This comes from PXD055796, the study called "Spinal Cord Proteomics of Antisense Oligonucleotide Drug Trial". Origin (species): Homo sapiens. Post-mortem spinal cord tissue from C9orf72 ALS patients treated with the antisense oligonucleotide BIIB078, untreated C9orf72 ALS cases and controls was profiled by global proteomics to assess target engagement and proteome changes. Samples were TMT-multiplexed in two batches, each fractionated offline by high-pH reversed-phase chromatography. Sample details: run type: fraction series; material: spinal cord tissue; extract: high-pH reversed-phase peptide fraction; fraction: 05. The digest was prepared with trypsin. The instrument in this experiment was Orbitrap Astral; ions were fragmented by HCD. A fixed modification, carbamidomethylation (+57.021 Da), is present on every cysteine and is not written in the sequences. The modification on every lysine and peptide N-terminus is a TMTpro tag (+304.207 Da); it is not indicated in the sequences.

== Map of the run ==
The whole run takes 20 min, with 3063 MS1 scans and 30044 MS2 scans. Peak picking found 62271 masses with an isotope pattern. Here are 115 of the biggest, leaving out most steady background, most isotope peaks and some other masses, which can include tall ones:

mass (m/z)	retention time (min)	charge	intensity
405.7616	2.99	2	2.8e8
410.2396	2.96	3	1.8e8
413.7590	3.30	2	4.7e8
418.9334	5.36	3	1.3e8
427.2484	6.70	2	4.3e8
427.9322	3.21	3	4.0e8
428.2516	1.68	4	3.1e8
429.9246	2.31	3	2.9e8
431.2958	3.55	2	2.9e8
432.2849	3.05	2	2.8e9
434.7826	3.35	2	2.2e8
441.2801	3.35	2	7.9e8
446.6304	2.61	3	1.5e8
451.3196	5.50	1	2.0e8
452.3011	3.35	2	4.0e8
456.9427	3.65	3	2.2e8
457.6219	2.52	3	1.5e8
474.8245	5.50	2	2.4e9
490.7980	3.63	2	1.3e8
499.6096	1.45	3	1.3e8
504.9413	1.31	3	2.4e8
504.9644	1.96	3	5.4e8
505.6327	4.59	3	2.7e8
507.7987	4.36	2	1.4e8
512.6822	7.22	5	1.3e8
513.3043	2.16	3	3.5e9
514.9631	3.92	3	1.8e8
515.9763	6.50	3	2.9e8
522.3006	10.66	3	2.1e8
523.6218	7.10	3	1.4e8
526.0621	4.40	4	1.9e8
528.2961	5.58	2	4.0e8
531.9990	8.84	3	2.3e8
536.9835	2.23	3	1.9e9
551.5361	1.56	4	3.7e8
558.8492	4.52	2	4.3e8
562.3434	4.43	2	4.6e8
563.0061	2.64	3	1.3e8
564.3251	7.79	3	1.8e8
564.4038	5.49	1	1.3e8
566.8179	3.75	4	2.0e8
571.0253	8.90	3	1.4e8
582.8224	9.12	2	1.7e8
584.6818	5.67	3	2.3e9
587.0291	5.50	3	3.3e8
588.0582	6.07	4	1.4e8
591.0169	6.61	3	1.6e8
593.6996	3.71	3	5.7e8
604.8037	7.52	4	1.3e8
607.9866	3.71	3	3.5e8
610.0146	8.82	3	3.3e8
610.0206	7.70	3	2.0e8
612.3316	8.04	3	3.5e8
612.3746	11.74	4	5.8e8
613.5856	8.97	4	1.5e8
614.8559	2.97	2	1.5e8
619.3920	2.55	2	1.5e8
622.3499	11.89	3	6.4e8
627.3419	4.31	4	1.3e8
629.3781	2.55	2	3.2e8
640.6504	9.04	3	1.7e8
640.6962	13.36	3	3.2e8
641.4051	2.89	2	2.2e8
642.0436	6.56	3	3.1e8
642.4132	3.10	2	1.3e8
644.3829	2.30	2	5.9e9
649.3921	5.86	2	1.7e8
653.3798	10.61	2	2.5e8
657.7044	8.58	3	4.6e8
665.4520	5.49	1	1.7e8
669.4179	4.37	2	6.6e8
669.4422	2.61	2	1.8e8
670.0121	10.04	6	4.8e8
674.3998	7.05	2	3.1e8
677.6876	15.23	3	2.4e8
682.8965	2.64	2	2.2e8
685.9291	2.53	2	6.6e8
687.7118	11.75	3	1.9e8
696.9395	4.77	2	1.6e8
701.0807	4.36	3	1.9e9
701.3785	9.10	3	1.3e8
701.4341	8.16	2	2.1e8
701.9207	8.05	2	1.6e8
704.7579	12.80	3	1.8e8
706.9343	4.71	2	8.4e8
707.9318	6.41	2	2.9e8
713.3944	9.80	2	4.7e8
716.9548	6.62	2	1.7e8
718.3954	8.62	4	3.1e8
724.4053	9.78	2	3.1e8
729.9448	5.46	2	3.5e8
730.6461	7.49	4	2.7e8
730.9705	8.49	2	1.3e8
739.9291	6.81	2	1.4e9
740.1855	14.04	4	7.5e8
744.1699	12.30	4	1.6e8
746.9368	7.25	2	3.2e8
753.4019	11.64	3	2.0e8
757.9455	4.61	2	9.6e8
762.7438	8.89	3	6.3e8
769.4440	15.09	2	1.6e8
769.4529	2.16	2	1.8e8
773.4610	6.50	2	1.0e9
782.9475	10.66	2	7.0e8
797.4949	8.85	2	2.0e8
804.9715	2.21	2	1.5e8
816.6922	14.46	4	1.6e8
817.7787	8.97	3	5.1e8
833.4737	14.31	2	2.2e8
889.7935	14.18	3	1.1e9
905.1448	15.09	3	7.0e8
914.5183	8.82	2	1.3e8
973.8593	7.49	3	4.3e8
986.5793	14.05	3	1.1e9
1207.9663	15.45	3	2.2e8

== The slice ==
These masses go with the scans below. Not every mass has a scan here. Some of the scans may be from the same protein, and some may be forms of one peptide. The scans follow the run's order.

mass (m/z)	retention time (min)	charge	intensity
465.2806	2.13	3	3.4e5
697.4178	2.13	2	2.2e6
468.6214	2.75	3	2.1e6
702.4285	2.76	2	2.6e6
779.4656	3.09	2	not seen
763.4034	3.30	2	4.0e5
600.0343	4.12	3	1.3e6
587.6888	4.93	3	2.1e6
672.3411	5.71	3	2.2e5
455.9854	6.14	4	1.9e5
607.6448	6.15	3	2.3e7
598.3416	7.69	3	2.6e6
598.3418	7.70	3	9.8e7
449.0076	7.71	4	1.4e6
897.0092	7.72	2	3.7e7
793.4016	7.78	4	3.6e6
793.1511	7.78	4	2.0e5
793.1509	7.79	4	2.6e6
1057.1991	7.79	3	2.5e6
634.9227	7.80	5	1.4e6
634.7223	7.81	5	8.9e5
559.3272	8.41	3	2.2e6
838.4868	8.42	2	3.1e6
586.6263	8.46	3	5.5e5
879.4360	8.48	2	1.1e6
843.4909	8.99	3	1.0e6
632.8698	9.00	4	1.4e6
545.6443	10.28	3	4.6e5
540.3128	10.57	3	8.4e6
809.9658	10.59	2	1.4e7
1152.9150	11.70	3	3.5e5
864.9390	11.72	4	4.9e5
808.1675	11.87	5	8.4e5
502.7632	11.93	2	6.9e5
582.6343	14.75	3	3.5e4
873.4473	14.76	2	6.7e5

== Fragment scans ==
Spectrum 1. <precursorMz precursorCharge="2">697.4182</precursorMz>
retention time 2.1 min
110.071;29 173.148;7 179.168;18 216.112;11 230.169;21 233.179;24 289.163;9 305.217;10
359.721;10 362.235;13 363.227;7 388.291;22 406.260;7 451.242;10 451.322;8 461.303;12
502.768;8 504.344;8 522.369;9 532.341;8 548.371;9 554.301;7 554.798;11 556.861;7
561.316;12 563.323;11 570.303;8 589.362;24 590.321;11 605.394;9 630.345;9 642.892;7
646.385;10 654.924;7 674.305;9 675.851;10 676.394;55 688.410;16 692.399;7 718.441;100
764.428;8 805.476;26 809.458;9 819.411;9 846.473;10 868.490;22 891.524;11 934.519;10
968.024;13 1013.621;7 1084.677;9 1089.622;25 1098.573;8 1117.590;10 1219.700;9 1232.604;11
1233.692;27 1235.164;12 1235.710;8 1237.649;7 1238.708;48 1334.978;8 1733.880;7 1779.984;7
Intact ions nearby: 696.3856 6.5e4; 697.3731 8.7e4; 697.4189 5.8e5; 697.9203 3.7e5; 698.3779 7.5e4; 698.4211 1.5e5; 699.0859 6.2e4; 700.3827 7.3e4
Best candidate: GGLGSP[Oxidation]GPK (probable)
Peak assignments: 451.322 y1, 548.371 y2, 605.394 y3, 718.441 y4, 359.721 y4^2+, 805.476 y5, 362.235 b1, 532.341 b3, 589.362 b4, 676.394 b5, 846.473 b7, 504.344 a3, 688.410 precursor-H2O^2+

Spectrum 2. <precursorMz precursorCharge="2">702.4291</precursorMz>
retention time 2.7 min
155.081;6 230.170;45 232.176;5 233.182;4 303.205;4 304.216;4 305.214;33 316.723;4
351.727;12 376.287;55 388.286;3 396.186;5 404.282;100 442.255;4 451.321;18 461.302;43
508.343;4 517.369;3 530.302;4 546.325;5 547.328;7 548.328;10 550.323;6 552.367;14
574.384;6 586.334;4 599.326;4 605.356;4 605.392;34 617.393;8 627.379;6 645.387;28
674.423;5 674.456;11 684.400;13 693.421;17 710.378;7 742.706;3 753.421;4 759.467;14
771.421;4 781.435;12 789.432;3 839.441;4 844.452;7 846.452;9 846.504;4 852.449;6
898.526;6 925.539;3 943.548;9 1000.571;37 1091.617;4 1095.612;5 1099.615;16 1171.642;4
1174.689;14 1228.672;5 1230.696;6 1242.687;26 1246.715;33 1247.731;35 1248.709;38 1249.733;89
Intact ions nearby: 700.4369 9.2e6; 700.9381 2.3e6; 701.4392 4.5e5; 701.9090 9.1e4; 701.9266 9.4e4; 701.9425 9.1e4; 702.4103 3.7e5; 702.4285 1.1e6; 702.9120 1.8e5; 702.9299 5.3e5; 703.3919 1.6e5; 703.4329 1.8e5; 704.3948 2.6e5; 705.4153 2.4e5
Best candidate: VGPSGPPGK (confident)
Peak assignments: 451.321 y1, 508.343 y2, 605.392 y3, 351.727 y4^2+, 759.467 y5, 846.504 y6, 943.548 y7, 1000.571 y8, 404.282 b1, 461.302 b2, 645.387 b4, 925.539 y7-H2O, 627.379 b4-H2O, 684.400 b5-H2O, 376.287 a1, 617.393 a4, 693.421 precursor-H2O^2+, 155.081 GP internal, 305.214 tag ion

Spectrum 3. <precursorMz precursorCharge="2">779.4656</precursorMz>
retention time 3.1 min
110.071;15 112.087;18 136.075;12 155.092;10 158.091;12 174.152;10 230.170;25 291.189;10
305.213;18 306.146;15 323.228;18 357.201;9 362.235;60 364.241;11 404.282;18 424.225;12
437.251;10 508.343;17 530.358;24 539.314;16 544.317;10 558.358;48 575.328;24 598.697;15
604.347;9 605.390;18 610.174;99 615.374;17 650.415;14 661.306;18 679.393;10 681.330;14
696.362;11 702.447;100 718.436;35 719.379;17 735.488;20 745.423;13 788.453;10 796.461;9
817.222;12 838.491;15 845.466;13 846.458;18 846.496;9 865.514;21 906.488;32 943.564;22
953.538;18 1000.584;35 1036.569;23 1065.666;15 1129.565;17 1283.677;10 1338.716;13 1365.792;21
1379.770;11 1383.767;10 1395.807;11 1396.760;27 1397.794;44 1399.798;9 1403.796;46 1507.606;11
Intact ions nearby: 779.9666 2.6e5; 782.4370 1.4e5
Compared with scan 2, the neutral mass is about 154.07 Da heavier. The peaks in common include that scan's y2, y3, y6, y7 and y8. Moved by the same mass: scan 2's b1 to 558.358 (b3 here), b2 to 615.374 (b4 here).
Best candidate: GPVGPSGPPGK (confident)
Peak assignments: 508.343 y2, 605.390 y3, 702.447 y4, 846.496 y6, 943.564 y7, 1000.584 y8, 362.235 b1, 558.358 b3, 615.374 b4, 953.538 b8, 530.358 a3, 305.213 tag ion

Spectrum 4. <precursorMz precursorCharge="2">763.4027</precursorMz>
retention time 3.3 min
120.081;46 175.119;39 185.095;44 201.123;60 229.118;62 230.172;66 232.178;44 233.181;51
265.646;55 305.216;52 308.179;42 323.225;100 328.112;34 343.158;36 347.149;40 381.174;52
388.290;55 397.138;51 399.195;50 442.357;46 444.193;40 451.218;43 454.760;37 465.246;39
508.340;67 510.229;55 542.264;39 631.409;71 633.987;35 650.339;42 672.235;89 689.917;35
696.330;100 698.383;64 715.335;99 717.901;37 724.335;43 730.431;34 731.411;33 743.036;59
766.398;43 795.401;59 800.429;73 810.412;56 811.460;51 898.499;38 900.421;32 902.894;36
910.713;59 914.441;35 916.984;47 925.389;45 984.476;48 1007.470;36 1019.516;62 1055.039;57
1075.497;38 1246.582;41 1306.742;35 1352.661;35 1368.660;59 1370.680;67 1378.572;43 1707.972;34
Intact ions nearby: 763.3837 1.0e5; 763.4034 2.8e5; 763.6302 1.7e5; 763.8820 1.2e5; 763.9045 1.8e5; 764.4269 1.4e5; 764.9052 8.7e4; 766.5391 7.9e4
Best candidate: CYSTQMK (possible)
Peak assignments: 811.460 y4, 898.499 y5, 465.246 b1, 715.335 b3, 1075.497 b6, 305.216 tag ion

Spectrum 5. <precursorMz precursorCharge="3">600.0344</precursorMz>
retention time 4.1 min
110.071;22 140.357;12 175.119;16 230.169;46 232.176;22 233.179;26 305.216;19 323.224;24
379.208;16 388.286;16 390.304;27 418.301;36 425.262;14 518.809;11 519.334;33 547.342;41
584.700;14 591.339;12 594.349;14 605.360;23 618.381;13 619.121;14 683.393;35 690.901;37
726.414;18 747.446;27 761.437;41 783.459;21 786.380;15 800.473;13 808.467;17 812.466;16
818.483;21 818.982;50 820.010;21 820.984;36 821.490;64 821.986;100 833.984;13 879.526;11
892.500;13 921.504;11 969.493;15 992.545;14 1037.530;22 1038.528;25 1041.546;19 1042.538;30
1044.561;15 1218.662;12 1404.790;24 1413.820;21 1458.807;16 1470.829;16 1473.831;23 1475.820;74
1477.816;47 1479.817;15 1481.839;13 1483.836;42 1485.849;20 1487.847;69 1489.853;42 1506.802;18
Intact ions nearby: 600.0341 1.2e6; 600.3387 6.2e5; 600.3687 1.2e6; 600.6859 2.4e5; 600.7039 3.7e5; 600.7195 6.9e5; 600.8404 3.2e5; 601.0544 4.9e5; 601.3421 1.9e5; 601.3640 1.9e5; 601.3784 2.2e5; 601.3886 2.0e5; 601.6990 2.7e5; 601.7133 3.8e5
Best candidate: IEVDKN[Ammonia-loss]GK (possible)
Peak assignments: 605.360 y3, 519.334 y4^2+, 690.901 y7^2+, 418.301 b1, 547.342 b2, 761.437 b4, 390.304 a1, 305.216 tag ion

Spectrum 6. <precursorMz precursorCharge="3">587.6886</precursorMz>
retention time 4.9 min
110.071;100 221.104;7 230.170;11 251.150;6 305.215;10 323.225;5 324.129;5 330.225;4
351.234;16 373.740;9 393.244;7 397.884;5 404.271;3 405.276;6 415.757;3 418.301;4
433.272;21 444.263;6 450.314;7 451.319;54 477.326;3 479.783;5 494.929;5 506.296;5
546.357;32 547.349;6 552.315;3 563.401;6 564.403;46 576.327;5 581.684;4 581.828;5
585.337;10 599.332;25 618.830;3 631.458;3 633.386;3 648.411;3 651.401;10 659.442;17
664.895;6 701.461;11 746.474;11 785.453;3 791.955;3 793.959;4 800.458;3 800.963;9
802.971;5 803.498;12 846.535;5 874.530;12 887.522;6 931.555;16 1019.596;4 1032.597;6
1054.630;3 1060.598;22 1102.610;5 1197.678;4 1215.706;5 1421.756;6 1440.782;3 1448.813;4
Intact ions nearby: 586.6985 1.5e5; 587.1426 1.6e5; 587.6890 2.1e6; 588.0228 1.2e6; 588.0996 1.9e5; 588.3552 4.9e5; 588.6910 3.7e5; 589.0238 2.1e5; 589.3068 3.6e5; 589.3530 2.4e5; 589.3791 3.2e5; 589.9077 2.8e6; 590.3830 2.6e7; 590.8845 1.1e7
Best candidate: LAGSLQHVAEK (confident)
Peak assignments: 451.319 y1, 651.401 y3, 887.522 y5, 444.263 y5^2+, 1215.706 y8, 418.301 b1, 546.357 b3, 633.386 b4, 746.474 b5, 874.530 b6, 506.296 b7^2+, 1197.678 y8-H2O, 846.535 a6, 581.684 precursor-H2O^3+, 110.071 Imm-H, 305.215 tag ion

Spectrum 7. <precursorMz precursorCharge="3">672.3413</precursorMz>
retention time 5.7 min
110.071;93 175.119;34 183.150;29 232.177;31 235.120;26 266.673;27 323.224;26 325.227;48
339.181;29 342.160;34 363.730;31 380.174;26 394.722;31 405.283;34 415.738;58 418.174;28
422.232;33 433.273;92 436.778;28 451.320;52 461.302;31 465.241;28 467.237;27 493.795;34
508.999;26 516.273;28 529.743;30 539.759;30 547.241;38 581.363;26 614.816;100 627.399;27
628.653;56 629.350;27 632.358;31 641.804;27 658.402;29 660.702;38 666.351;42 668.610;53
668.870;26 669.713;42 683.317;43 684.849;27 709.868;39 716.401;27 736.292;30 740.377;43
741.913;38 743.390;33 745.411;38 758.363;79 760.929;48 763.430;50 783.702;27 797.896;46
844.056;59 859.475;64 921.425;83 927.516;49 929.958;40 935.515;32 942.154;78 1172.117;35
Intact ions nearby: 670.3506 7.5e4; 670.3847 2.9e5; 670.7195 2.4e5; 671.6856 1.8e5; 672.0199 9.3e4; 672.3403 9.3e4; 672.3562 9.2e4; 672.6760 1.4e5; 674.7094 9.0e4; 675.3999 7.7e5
Best candidate: QVSGSPPHYFYWSR (likely)
Peak assignments: 175.119 y1, 758.363 y5, 921.425 y6, 529.743 y7^2+, 433.273 b1, 763.430 b5, 745.411 b5-H2O, 110.071 Imm-H

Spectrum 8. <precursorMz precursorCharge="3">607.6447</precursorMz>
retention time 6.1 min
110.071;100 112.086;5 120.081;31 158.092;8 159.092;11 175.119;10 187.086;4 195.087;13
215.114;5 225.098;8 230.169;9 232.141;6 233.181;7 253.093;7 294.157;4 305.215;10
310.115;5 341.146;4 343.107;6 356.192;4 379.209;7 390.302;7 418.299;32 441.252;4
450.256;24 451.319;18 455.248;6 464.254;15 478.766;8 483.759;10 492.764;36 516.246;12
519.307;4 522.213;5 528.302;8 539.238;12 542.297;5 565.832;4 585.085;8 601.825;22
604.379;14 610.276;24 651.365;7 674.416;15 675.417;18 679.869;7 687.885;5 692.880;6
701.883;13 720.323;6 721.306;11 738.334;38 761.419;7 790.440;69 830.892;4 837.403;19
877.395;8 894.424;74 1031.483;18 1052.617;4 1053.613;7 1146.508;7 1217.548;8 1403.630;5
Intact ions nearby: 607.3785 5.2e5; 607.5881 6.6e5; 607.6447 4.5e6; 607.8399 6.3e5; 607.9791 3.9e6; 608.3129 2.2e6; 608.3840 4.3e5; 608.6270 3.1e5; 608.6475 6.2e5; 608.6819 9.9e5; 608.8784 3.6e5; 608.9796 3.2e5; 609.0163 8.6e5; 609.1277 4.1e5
Best candidate: LWADHGVQACFGR (confident)
Peak assignments: 175.119 y1, 232.141 y2, 379.209 y3, 539.238 y4, 610.276 y5, 738.334 y6, 837.403 y7, 894.424 y8, 1031.483 y9, 516.246 y9^2+, 1146.508 y10, 1217.548 y11, 1403.630 y12, 418.299 b1, 604.379 b2, 675.417 b3, 790.440 b4, 464.254 b5^2+, 492.764 b6^2+, 542.297 b7^2+, 158.092 y1-NH3, 215.114 y2-NH3, 522.213 y4-NH3, 721.306 y6-NH3, 877.395 y8-NH3, 455.248 b5-H2O^2+, 483.759 b6-H2O^2+, 390.302 a1, 195.087 HG internal, 225.098 DH-CO internal, 253.093 DH internal, 294.157 HGV internal, 310.115 DHG internal, 356.192 GVQA internal, 110.071 Imm-H, 112.086 Imm-R-NH3, 120.081 Imm-F, 159.092 Imm-W, 305.215 tag ion

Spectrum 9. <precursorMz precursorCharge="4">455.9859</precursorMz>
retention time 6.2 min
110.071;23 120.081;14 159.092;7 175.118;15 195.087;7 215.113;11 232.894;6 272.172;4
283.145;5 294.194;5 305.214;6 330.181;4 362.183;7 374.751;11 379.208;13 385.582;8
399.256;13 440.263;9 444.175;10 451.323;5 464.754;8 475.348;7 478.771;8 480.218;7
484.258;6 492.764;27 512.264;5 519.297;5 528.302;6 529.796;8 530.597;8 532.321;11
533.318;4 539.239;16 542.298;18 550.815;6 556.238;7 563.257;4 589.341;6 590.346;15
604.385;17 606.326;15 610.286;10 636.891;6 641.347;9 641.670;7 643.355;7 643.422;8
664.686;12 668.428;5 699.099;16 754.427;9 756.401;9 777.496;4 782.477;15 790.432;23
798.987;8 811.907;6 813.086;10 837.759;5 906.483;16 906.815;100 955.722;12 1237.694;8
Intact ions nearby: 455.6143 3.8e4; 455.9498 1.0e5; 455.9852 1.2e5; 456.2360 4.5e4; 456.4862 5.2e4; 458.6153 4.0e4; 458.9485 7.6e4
Same neutral mass as scan 8, in a different charge state and at about the same time. The peaks in common include that scan's b2, b4, b6^2+, b7^2+, y1, y3 and y4.
Best candidate: LWADHGVQACFGR (confident)
Peak assignments: 175.118 y1, 379.208 y3, 539.239 y4, 604.385 b2, 790.432 b4, 492.764 b6^2+, 542.298 b7^2+, 606.326 b8^2+, 215.113 y2-NH3, 362.183 y3-NH3, 110.071 Imm-H, 120.081 Imm-F, 159.092 Imm-W, 305.214 tag ion

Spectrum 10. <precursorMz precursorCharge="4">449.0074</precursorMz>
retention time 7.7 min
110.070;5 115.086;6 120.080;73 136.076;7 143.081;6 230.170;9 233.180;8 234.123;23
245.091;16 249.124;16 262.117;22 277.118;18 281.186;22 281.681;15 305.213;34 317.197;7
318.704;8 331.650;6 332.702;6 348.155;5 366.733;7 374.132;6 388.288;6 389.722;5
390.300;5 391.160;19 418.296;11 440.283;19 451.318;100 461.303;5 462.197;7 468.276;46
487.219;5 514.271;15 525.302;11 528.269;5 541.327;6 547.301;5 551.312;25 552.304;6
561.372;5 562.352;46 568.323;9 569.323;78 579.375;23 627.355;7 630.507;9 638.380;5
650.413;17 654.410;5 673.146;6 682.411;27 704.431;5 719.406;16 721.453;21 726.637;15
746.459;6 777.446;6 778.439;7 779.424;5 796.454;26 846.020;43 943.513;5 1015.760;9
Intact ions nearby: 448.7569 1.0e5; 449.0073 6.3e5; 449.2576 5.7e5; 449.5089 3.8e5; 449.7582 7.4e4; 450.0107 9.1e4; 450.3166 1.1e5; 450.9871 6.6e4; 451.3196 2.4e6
Best candidate: YTLNFEAAQK (confident)
Peak assignments: 451.318 y1, 579.375 y2, 650.413 y3, 721.453 y4, 468.276 b1, 569.323 b2, 682.411 b3, 796.454 b4, 943.513 b5, 562.352 y2-NH3, 281.681 y2-NH3^2+, 317.197 y3-NH3^2+, 704.431 y4-NH3, 547.301 y7-H2O^2+, 551.312 b2-H2O, 778.439 b4-H2O, 779.424 b4-NH3, 440.283 a1, 541.327 a2, 654.410 a3, 115.086 AA-CO internal, 143.081 AA internal, 234.123 NF-CO internal, 249.124 FE-CO internal, 262.117 NF internal, 277.118 FE internal, 348.155 FEA internal, 391.160 NFE internal, 462.197 NFEA internal, 120.080 Imm-F, 136.076 Imm-Y, 305.213 tag ion

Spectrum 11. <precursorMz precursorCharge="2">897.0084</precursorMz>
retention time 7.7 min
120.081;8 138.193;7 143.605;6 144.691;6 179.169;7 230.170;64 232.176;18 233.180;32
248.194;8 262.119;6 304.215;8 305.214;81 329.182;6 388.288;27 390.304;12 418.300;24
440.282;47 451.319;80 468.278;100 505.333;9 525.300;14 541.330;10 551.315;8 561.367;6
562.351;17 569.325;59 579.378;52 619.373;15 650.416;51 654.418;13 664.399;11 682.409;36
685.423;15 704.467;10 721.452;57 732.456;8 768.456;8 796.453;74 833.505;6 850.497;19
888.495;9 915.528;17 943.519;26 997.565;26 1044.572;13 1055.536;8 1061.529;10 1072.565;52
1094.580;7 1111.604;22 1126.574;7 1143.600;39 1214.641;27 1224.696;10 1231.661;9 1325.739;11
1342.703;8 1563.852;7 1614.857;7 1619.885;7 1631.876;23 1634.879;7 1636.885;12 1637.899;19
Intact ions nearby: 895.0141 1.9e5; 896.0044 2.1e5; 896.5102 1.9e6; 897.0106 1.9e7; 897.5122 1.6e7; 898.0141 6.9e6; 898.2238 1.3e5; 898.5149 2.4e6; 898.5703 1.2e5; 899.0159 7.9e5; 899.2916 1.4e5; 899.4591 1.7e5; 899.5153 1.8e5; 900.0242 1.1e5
The same neutral mass as scan 10, in a different charge state and at about the same time. Shared peaks include that scan's b2, b3, b4, b5, y1, y2, y3 and y4.
Best candidate: YTLNFEAAQK (confident)
Peak assignments: 451.319 y1, 579.378 y2, 650.416 y3, 721.452 y4, 850.497 y5, 997.565 y6, 1111.604 y7, 1224.696 y8, 1325.739 y9, 468.278 b1, 569.325 b2, 682.409 b3, 796.453 b4, 943.519 b5, 1072.565 b6, 1143.600 b7, 1214.641 b8, 1342.703 b9, 561.367 y2-H2O, 562.351 y2-NH3, 1094.580 y7-NH3, 551.315 b2-H2O, 664.399 b3-H2O, 1055.536 b6-NH3, 1126.574 b7-NH3, 440.282 a1, 541.330 a2, 654.418 a3, 768.456 a4, 915.528 a5, 1044.572 a6, 888.495 precursor-NH3^2+, 262.119 NF internal, 329.182 TLN internal, 120.081 Imm-F, 305.214 tag ion
Likely also present: ISNITCDSFK/2 at m/z 896.99, with 505.333 b2, 619.373 b3, 685.423 y3, 732.456 b4, 833.505 b5, 1061.529 y6

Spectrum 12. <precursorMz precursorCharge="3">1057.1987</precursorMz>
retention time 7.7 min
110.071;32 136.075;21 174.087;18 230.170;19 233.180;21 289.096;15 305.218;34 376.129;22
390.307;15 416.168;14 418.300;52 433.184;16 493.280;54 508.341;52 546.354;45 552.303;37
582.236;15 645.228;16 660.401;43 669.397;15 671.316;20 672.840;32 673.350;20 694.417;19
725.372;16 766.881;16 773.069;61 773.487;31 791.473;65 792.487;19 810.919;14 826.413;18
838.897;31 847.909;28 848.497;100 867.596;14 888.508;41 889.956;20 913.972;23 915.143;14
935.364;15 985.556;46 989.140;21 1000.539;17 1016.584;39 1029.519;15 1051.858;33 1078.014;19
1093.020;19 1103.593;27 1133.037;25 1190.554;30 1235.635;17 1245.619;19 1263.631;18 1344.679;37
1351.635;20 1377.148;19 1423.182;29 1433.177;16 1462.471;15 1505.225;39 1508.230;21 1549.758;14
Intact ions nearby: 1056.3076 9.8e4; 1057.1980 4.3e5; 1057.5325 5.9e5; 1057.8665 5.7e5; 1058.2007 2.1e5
Best candidate: IQNLDQSCQGTYICQAHGPWGK (confident)
Peak assignments: 508.341 y2, 694.417 y3, 791.473 y4, 848.497 y5, 985.556 y6, 493.280 y6^2+, 1344.679 y9, 672.840 y9^2+, 810.919 y11^2+, 889.956 y13^2+, 418.300 b1, 546.354 b2, 660.401 b3, 773.487 b4, 888.508 b5, 1016.584 b6, 1103.593 b7, 1263.631 b8, 1549.758 b11, 1133.037 y17-NH3^2+, 1190.554 y18-NH3^2+, 1245.619 b8-H2O, 1351.635 b21-NH3^2+, 390.307 a1, 1235.635 a8, 289.096 CQ internal, 376.129 QSC internal, 110.071 Imm-H, 136.075 Imm-Y

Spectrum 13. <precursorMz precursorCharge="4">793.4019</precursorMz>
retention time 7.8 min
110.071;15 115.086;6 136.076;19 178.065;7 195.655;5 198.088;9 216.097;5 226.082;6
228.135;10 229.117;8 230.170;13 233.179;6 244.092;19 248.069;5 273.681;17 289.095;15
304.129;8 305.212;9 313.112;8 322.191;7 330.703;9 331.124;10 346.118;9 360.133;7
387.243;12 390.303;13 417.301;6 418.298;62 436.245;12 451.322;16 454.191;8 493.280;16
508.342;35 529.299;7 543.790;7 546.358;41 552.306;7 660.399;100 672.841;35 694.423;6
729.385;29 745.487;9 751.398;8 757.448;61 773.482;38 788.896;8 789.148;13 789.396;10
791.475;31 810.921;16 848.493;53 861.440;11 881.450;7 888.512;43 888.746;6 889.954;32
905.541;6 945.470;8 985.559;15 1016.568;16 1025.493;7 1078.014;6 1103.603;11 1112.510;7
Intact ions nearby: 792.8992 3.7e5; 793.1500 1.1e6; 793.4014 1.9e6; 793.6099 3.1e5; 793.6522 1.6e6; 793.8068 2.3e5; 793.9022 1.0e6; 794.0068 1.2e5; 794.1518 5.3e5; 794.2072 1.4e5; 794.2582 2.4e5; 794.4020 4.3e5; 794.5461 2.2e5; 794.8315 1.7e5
Best candidate: IQNLDQSCQGTYICQAHGPWGK selected as M+1 (confident)
Peak assignments: 451.322 y1, 508.342 y2, 694.423 y3, 791.475 y4, 848.493 y5, 985.559 y6, 493.280 y6^2+, 672.841 y9^2+, 729.385 y10^2+, 810.921 y11^2+, 861.440 y12^2+, 889.954 y13^2+, 418.298 b1, 546.358 b2, 660.399 b3, 773.482 b4, 888.512 b5, 1016.568 b6, 1103.603 b7, 881.450 y13-NH3^2+, 945.470 y14-NH3^2+, 1025.493 y15-NH3^2+, 390.303 a1, 745.487 a4, 788.896 precursor-NH3^4+, 198.088 QS-H2O internal, 216.097 QS internal, 228.135 NL internal, 229.117 LD internal, 244.092 DQ internal, 248.069 SC internal, 289.095 CQ internal, 313.112 DQS-H2O internal, 331.124 DQS internal, 346.118 CQG internal, 360.133 CQA internal, 110.071 Imm-H, 136.076 Imm-Y, 305.212 tag ion, 789.148 precursor-NH3^4+ isotope, 789.396 precursor-NH3^4+ 2nd isotope

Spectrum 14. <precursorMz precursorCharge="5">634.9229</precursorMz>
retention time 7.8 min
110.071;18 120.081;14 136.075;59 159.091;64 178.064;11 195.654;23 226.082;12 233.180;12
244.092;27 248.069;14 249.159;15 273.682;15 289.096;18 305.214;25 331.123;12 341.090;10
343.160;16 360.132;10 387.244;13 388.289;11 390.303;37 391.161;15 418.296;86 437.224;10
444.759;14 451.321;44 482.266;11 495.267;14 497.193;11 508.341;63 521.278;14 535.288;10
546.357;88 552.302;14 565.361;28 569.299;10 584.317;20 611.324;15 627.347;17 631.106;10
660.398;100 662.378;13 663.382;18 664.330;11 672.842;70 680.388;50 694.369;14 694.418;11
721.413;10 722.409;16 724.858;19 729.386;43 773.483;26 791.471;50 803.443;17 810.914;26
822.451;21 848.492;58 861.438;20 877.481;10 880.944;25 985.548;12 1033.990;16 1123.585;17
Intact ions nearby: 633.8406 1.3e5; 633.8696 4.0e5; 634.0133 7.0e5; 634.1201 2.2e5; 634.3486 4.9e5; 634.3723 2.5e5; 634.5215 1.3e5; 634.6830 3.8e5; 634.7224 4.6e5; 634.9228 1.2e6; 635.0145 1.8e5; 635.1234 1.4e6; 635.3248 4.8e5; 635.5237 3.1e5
Best candidate: IQNLDQSCQGTYICQAHGPWGK selected as M+1 (confident)
Peak assignments: 451.321 y1, 508.341 y2, 694.418 y3, 791.471 y4, 848.492 y5, 985.548 y6, 672.842 y9^2+, 729.386 y10^2+, 810.914 y11^2+, 861.438 y12^2+, 1033.990 y15^2+, 418.296 b1, 546.357 b2, 660.398 b3, 773.483 b4, 584.317 y8-NH3^2+, 664.330 y9-NH3^2+, 880.944 y13-H2O^2+, 390.303 a1, 244.092 DQ internal, 248.069 SC internal, 289.096 CQ internal, 331.123 DQS internal, 343.160 NLD internal, 360.132 CQA internal, 497.193 CQAH internal, 110.071 Imm-H, 136.075 Imm-Y, 159.091 Imm-W, 305.214 tag ion

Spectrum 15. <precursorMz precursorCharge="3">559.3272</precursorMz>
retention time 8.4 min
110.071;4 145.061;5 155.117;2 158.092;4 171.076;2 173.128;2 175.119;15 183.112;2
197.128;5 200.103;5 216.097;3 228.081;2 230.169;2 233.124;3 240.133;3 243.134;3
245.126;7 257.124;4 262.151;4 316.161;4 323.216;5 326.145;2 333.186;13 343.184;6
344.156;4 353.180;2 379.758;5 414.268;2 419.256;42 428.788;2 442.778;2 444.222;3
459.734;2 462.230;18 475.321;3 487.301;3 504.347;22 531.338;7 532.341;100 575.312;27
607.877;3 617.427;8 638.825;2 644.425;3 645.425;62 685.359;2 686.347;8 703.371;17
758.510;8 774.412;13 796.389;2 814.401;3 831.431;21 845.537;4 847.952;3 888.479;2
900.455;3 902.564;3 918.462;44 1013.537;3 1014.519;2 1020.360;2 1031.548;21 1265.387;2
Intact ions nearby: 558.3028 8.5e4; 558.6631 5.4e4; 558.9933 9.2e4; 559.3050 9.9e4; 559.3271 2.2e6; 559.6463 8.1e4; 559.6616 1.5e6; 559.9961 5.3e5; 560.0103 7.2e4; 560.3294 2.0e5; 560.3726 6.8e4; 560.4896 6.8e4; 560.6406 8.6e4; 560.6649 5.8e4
Best candidate: NLLLSGAQLEASR (confident)
Peak assignments: 175.119 y1, 262.151 y2, 333.186 y3, 462.230 y4, 575.312 y5, 703.371 y6, 774.412 y7, 831.431 y8, 918.462 y9, 459.734 y9^2+, 1031.548 y10, 419.256 b1, 532.341 b2, 645.425 b3, 758.510 b4, 845.537 b5, 902.564 b6, 158.092 y1-NH3, 245.126 y2-NH3, 316.161 y3-NH3, 444.222 y4-H2O, 685.359 y6-H2O, 686.347 y6-NH3, 343.184 y6-H2O^2+, 814.401 y8-NH3, 900.455 y9-H2O, 1013.537 y10-H2O, 1014.519 y10-NH3, 504.347 a2, 617.427 a3, 145.061 SG internal, 200.103 AQ internal, 216.097 SGA internal, 243.134 LE internal, 257.124 GAQ internal, 344.156 SGAQ internal

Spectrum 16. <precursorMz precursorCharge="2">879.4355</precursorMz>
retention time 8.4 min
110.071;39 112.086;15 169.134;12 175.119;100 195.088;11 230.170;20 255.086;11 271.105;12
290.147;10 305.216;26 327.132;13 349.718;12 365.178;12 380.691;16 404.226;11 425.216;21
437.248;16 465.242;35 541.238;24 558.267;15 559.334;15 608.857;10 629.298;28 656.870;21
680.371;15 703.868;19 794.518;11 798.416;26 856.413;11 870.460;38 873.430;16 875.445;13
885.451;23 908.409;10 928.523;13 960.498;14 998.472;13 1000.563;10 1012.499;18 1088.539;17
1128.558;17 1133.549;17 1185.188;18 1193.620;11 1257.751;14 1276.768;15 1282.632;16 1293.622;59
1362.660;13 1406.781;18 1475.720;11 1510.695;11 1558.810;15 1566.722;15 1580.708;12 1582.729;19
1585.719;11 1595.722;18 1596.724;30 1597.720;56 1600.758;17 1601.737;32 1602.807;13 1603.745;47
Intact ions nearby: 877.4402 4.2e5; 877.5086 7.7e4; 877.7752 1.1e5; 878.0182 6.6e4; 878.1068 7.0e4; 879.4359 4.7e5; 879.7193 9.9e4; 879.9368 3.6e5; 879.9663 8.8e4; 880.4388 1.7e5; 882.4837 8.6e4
Best candidate: CFSVSMLAGPNDR (confident)
Peak assignments: 175.119 y1, 290.147 y2, 558.267 y5, 629.298 y6, 873.430 y8, 1293.622 y12, 465.242 b1, 798.416 b4, 885.451 b5, 541.238 y5-NH3, 856.413 y8-NH3, 1128.558 y11-H2O, 998.472 b6-H2O, 1566.722 b12-NH3, 437.248 a1, 327.132 PND internal, 112.086 Imm-R-NH3, 305.216 tag ion

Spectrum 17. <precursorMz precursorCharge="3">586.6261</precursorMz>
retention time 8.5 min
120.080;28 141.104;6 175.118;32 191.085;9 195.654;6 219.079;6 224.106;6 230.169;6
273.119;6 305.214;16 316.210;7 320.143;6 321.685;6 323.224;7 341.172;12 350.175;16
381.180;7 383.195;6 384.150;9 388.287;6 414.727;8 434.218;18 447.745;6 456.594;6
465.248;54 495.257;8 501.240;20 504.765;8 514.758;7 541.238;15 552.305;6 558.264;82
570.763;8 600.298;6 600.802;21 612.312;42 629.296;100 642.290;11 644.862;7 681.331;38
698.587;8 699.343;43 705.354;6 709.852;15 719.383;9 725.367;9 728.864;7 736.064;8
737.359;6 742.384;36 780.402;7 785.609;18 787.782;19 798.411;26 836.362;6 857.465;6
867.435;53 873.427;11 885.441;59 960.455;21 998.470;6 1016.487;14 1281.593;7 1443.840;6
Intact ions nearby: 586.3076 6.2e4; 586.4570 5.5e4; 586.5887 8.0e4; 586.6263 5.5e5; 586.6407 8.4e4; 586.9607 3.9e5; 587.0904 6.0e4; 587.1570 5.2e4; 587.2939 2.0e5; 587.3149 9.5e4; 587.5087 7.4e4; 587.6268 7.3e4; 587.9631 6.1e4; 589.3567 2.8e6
The same neutral mass as scan 16, at another charge and at about the same time. The peaks in common include scan 16's b1, b4, b5, y1, y5, y6 and y8.
Best candidate: CFSVSMLAGPNDR (confident)
Peak assignments: 175.118 y1, 501.240 y4, 558.264 y5, 629.296 y6, 742.384 y7, 873.427 y8, 960.455 y9, 465.248 b1, 612.312 b2, 699.343 b3, 798.411 b4, 885.441 b5, 1016.487 b6, 273.119 y2-NH3, 541.238 y5-NH3, 725.367 y7-NH3, 681.331 b3-H2O, 780.402 b4-H2O, 867.435 b5-H2O, 998.470 b6-H2O, 191.085 SM-CO internal, 219.079 SM internal, 384.150 GPND internal, 120.080 Imm-F, 305.214 tag ion

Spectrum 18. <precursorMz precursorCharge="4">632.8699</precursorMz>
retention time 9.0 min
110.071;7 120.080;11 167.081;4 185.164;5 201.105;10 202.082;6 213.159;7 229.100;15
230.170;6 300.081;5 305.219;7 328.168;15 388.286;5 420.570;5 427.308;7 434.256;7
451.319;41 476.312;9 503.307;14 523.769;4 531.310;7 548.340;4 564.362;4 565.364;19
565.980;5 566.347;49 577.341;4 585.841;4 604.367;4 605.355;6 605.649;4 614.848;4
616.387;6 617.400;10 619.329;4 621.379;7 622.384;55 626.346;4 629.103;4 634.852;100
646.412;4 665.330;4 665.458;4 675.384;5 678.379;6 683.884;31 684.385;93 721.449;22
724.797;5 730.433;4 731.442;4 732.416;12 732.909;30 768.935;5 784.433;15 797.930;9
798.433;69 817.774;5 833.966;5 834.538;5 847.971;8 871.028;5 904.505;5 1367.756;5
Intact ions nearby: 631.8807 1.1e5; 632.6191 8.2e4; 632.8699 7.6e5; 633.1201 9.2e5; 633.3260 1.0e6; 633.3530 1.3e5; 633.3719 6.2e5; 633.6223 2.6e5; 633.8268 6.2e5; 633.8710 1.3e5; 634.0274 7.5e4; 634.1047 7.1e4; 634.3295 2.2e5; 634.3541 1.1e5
Best candidate: VKDSDDVPMVLVGNK (confident)
Peak assignments: 451.319 y1, 565.364 y2, 622.384 y3, 721.449 y4, 834.538 y5, 476.312 b3^2+, 577.341 b5^2+, 634.852 b6^2+, 1367.756 b7, 684.385 b7^2+, 732.909 b8^2+, 798.433 b9^2+, 847.971 b10^2+, 904.505 b11^2+, 548.340 y2-NH3, 605.355 y3-NH3, 626.346 b6-NH3^2+, 675.384 b7-H2O^2+, 185.164 VL-CO internal, 201.105 PM-CO internal, 213.159 VL internal, 229.100 PM internal, 328.168 VPM internal

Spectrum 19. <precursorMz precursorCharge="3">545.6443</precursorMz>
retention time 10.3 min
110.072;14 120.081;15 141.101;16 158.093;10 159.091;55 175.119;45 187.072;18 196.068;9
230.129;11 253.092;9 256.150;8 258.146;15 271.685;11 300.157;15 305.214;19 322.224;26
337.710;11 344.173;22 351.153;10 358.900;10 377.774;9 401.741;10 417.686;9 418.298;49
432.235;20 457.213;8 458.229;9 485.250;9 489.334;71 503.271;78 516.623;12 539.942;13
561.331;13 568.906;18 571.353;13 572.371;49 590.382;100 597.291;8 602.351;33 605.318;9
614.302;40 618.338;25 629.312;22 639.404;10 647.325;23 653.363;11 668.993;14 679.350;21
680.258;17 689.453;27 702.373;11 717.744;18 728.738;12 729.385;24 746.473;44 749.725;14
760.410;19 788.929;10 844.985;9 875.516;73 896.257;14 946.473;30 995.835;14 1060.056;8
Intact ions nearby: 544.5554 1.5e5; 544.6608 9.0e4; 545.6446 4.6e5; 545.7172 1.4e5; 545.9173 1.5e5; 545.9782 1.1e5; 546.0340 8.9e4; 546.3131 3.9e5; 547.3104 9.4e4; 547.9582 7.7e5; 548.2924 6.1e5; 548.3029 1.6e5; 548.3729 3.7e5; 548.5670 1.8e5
Best candidate: unassigned

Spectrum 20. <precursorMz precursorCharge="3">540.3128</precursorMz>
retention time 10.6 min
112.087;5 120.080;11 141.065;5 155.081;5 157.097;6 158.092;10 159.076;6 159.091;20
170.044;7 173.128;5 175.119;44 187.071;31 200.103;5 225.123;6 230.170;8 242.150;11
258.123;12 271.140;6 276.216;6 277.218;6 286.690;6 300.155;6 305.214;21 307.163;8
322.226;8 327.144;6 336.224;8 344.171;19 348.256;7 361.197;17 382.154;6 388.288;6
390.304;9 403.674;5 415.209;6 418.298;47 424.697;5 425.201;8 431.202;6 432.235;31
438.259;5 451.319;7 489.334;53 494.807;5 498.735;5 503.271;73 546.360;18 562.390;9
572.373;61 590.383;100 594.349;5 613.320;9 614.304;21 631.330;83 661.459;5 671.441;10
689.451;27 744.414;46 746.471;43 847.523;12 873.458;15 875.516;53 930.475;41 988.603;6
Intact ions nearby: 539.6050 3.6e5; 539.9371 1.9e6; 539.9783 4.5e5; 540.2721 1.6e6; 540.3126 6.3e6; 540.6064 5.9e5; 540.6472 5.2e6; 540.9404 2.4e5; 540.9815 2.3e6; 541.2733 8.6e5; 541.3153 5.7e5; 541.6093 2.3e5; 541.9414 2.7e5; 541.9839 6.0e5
Best candidate: LATVGELQAAWR (confident)
Peak assignments: 175.119 y1, 361.197 y2, 432.235 y3, 503.271 y4, 631.330 y5, 744.414 y6, 873.458 y7, 930.475 y8, 418.298 b1, 489.334 b2, 590.383 b3, 689.451 b4, 746.471 b5, 875.516 b6, 988.603 b7, 158.092 y1-NH3, 344.171 y2-NH3, 415.209 y3-NH3, 614.304 y5-NH3, 572.373 b3-H2O, 671.441 b4-H2O, 390.304 a1, 562.390 a3, 661.459 a4, 847.523 a6, 157.097 VG internal, 159.076 GE-CO internal, 187.071 GE internal, 200.103 QA internal, 242.150 LQ internal, 258.123 AW internal, 271.140 QAA internal, 300.155 GEL internal, 112.087 Imm-R-NH3, 159.091 Imm-W, 305.214 tag ion

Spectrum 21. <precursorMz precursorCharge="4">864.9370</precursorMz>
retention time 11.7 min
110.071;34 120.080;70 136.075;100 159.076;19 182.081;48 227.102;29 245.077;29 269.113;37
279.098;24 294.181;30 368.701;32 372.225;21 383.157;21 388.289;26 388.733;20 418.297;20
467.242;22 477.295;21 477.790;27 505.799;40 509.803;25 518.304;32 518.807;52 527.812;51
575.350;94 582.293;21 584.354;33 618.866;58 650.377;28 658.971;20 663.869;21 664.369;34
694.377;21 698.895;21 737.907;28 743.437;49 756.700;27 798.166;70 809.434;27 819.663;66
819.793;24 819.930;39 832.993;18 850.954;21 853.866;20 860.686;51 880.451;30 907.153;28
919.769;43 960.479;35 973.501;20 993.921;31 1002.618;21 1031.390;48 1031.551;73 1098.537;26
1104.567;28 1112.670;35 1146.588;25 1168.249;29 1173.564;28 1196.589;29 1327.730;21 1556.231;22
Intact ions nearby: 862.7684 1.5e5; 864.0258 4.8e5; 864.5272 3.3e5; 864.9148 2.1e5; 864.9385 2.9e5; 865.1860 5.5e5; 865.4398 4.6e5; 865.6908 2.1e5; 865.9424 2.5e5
Best candidate: ITHSPLTICFPEYTGANKYDEAASY (probable)
Peak assignments: 182.081 y1, 269.113 y2, 418.297 b1, 743.437 b4, 372.225 b4^2+, 477.295 b6^2+, 527.812 b7^2+, 584.354 b8^2+, 1327.730 b9, 664.369 b9^2+, 737.907 b10^2+, 850.954 b12^2+, 518.807 b7-H2O^2+, 575.350 b8-H2O^2+, 860.686 precursor-NH3^4+, 110.071 Imm-H, 120.080 Imm-F, 136.075 Imm-Y

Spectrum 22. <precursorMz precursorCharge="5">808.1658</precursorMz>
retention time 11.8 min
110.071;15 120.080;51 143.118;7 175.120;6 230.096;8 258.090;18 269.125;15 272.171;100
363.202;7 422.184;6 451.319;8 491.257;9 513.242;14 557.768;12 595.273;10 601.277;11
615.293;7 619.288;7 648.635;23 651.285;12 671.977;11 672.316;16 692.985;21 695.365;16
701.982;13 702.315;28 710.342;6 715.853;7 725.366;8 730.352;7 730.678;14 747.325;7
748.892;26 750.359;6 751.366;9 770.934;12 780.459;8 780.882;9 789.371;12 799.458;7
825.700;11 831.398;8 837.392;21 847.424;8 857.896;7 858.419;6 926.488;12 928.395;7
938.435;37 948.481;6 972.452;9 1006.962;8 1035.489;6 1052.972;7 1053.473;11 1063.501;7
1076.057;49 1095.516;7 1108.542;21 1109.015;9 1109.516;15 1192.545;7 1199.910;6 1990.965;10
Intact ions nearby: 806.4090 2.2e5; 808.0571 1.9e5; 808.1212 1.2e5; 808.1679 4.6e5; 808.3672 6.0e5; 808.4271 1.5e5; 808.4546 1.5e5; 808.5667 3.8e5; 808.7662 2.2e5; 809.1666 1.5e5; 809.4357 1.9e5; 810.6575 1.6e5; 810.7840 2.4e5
Best candidate: GPCPDGHFYLEHSAACLPCFCFGITSVCQSTR selected as M+1 (confident)
Peak assignments: 175.120 y1, 363.202 y3, 491.257 y4, 651.285 y5, 750.359 y6, 837.392 y7, 938.435 y8, 1108.542 y10, 831.398 b5, 513.242 b7^2+, 789.371 b11^2+, 857.896 b12^2+, 601.277 b13^3+, 972.452 b15^2+, 648.635 b15^3+, 701.982 b16^3+, 1109.015 b17^2+, 715.853 b10-H2O^2+, 110.071 Imm-H, 120.080 Imm-F, 702.315 b16^3+ isotope, 751.366 y6 isotope, 1109.516 b17^2+ isotope

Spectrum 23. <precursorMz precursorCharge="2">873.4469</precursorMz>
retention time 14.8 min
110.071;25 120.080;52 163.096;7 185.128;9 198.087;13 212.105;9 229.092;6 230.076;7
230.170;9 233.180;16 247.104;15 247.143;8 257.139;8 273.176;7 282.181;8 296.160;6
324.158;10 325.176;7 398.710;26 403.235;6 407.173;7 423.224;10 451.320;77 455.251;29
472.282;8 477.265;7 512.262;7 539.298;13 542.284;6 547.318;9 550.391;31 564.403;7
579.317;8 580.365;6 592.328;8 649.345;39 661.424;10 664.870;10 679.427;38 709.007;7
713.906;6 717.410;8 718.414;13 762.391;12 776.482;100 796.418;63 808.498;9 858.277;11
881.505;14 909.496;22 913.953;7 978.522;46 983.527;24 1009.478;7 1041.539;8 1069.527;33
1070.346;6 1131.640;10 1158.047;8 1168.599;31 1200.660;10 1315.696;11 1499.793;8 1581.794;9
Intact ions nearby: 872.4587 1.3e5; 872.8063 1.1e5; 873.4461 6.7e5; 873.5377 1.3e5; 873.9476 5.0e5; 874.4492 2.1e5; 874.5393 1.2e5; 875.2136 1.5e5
Best candidate: TGEGFLCVFAINN (confident)
Peak assignments: 247.104 y2, 592.328 b3, 649.345 b4, 796.418 b5, 909.496 b6, 1069.527 b7, 1168.599 b8, 1499.793 b11, 229.092 y2-H2O, 230.076 y2-NH3, 881.505 a6, 1041.539 a7, 407.173 CVF internal, 120.080 Imm-F

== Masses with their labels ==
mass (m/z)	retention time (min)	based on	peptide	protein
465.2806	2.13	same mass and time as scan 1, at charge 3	GGLGSP[Oxidation]GPK	COL3A1
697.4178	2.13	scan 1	GGLGSP[Oxidation]GPK	COL3A1
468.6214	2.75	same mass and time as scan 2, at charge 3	VGPSGPPGK	COL3A1
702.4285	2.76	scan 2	VGPSGPPGK	COL3A1
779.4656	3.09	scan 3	GPVGPSGPPGK	COL3A1
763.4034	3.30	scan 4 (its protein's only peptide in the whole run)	CYSTQMK (only a guess)	ARHGAP11A, if the peptide is right (rests on one peptide)
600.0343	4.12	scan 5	IEVDKN[Ammonia-loss]GK (only a guess)	VCAN, if the peptide is right
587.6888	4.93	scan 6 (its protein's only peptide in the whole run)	LAGSLQHVAEK	CLEC1A (rests on one peptide)
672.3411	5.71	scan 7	QVSGSPPHYFYWSR (uncertain)	HSPG2, if the peptide is right
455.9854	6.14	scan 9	LWADHGVQACFGR	GNAI2
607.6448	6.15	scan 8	LWADHGVQACFGR	GNAI2
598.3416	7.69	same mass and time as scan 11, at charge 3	YTLNFEAAQK	VCAN
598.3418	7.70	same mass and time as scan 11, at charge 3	YTLNFEAAQK	VCAN
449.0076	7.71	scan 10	YTLNFEAAQK	VCAN
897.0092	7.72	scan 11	YTLNFEAAQK	VCAN
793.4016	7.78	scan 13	IQNLDQSCQGTYICQAHGPWGK selected as M+1	HSPG2
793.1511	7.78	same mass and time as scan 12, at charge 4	IQNLDQSCQGTYICQAHGPWGK	HSPG2
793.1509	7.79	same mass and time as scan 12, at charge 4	IQNLDQSCQGTYICQAHGPWGK	HSPG2
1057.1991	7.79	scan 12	IQNLDQSCQGTYICQAHGPWGK	HSPG2
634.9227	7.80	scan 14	IQNLDQSCQGTYICQAHGPWGK selected as M+1	HSPG2
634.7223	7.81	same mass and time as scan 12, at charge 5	IQNLDQSCQGTYICQAHGPWGK	HSPG2
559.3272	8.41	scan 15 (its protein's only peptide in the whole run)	NLLLSGAQLEASR	SFXN3 (rests on one peptide)
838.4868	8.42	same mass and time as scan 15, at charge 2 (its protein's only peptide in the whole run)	NLLLSGAQLEASR	SFXN3 (rests on one peptide)
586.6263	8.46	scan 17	CFSVSMLAGPNDR	UFD1
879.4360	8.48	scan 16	CFSVSMLAGPNDR	UFD1
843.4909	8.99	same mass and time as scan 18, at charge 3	VKDSDDVPMVLVGNK	HRAS (or a close relative)
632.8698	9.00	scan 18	VKDSDDVPMVLVGNK	HRAS (or a close relative)
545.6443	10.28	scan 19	not assigned	-
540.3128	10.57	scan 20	LATVGELQAAWR	VCAN
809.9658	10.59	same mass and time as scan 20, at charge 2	LATVGELQAAWR	VCAN
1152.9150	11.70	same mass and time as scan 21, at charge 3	ITHSPLTICFPEYTGANKYDEAASY	GNAI2
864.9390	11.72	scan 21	ITHSPLTICFPEYTGANKYDEAASY	GNAI2
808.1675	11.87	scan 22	GPCPDGHFYLEHSAACLPCFCFGITSVCQSTR selected as M+1	HSPG2
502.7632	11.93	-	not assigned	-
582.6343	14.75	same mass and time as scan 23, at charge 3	TGEGFLCVFAINN	HRAS (or a close relative)
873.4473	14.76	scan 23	TGEGFLCVFAINN	HRAS (or a close relative)

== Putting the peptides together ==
- Scans 1, 2 and 3: 3 peptides of Collagen alpha-1(III) chain (COL3A1, P02461). These scans cover residues 732-740 and 1140-1150 of its 1466 residues.
- Scans 8, 9 and 21: 2 peptides of Guanine nucleotide-binding protein G(i) subunit alpha-2 (GNAI2, P04899). These scans cover residues 131-143 and 279-303 of its 355 residues.
- Scans 10, 11 and 20: 2 peptides of Versican core protein (VCAN, P13611). These scans cover residues 161-170 and 277-288 of its 3396 residues. Scan 5 may belong here too.
- Scans 12, 13, 14 and 22: 2 peptides of Basement membrane-specific heparan sulfate proteoglycan core protein (HSPG2, P98160). These scans cover residues 503-534 and 3453-3474 of its 4391 residues. Scan 7 may belong here too.
- Scans 18 and 23: 2 peptides of GTPase HRas (HRAS, P01112). These scans cover residues 74-86 and 103-117 of its 189 residues. Each could also come from a close relative.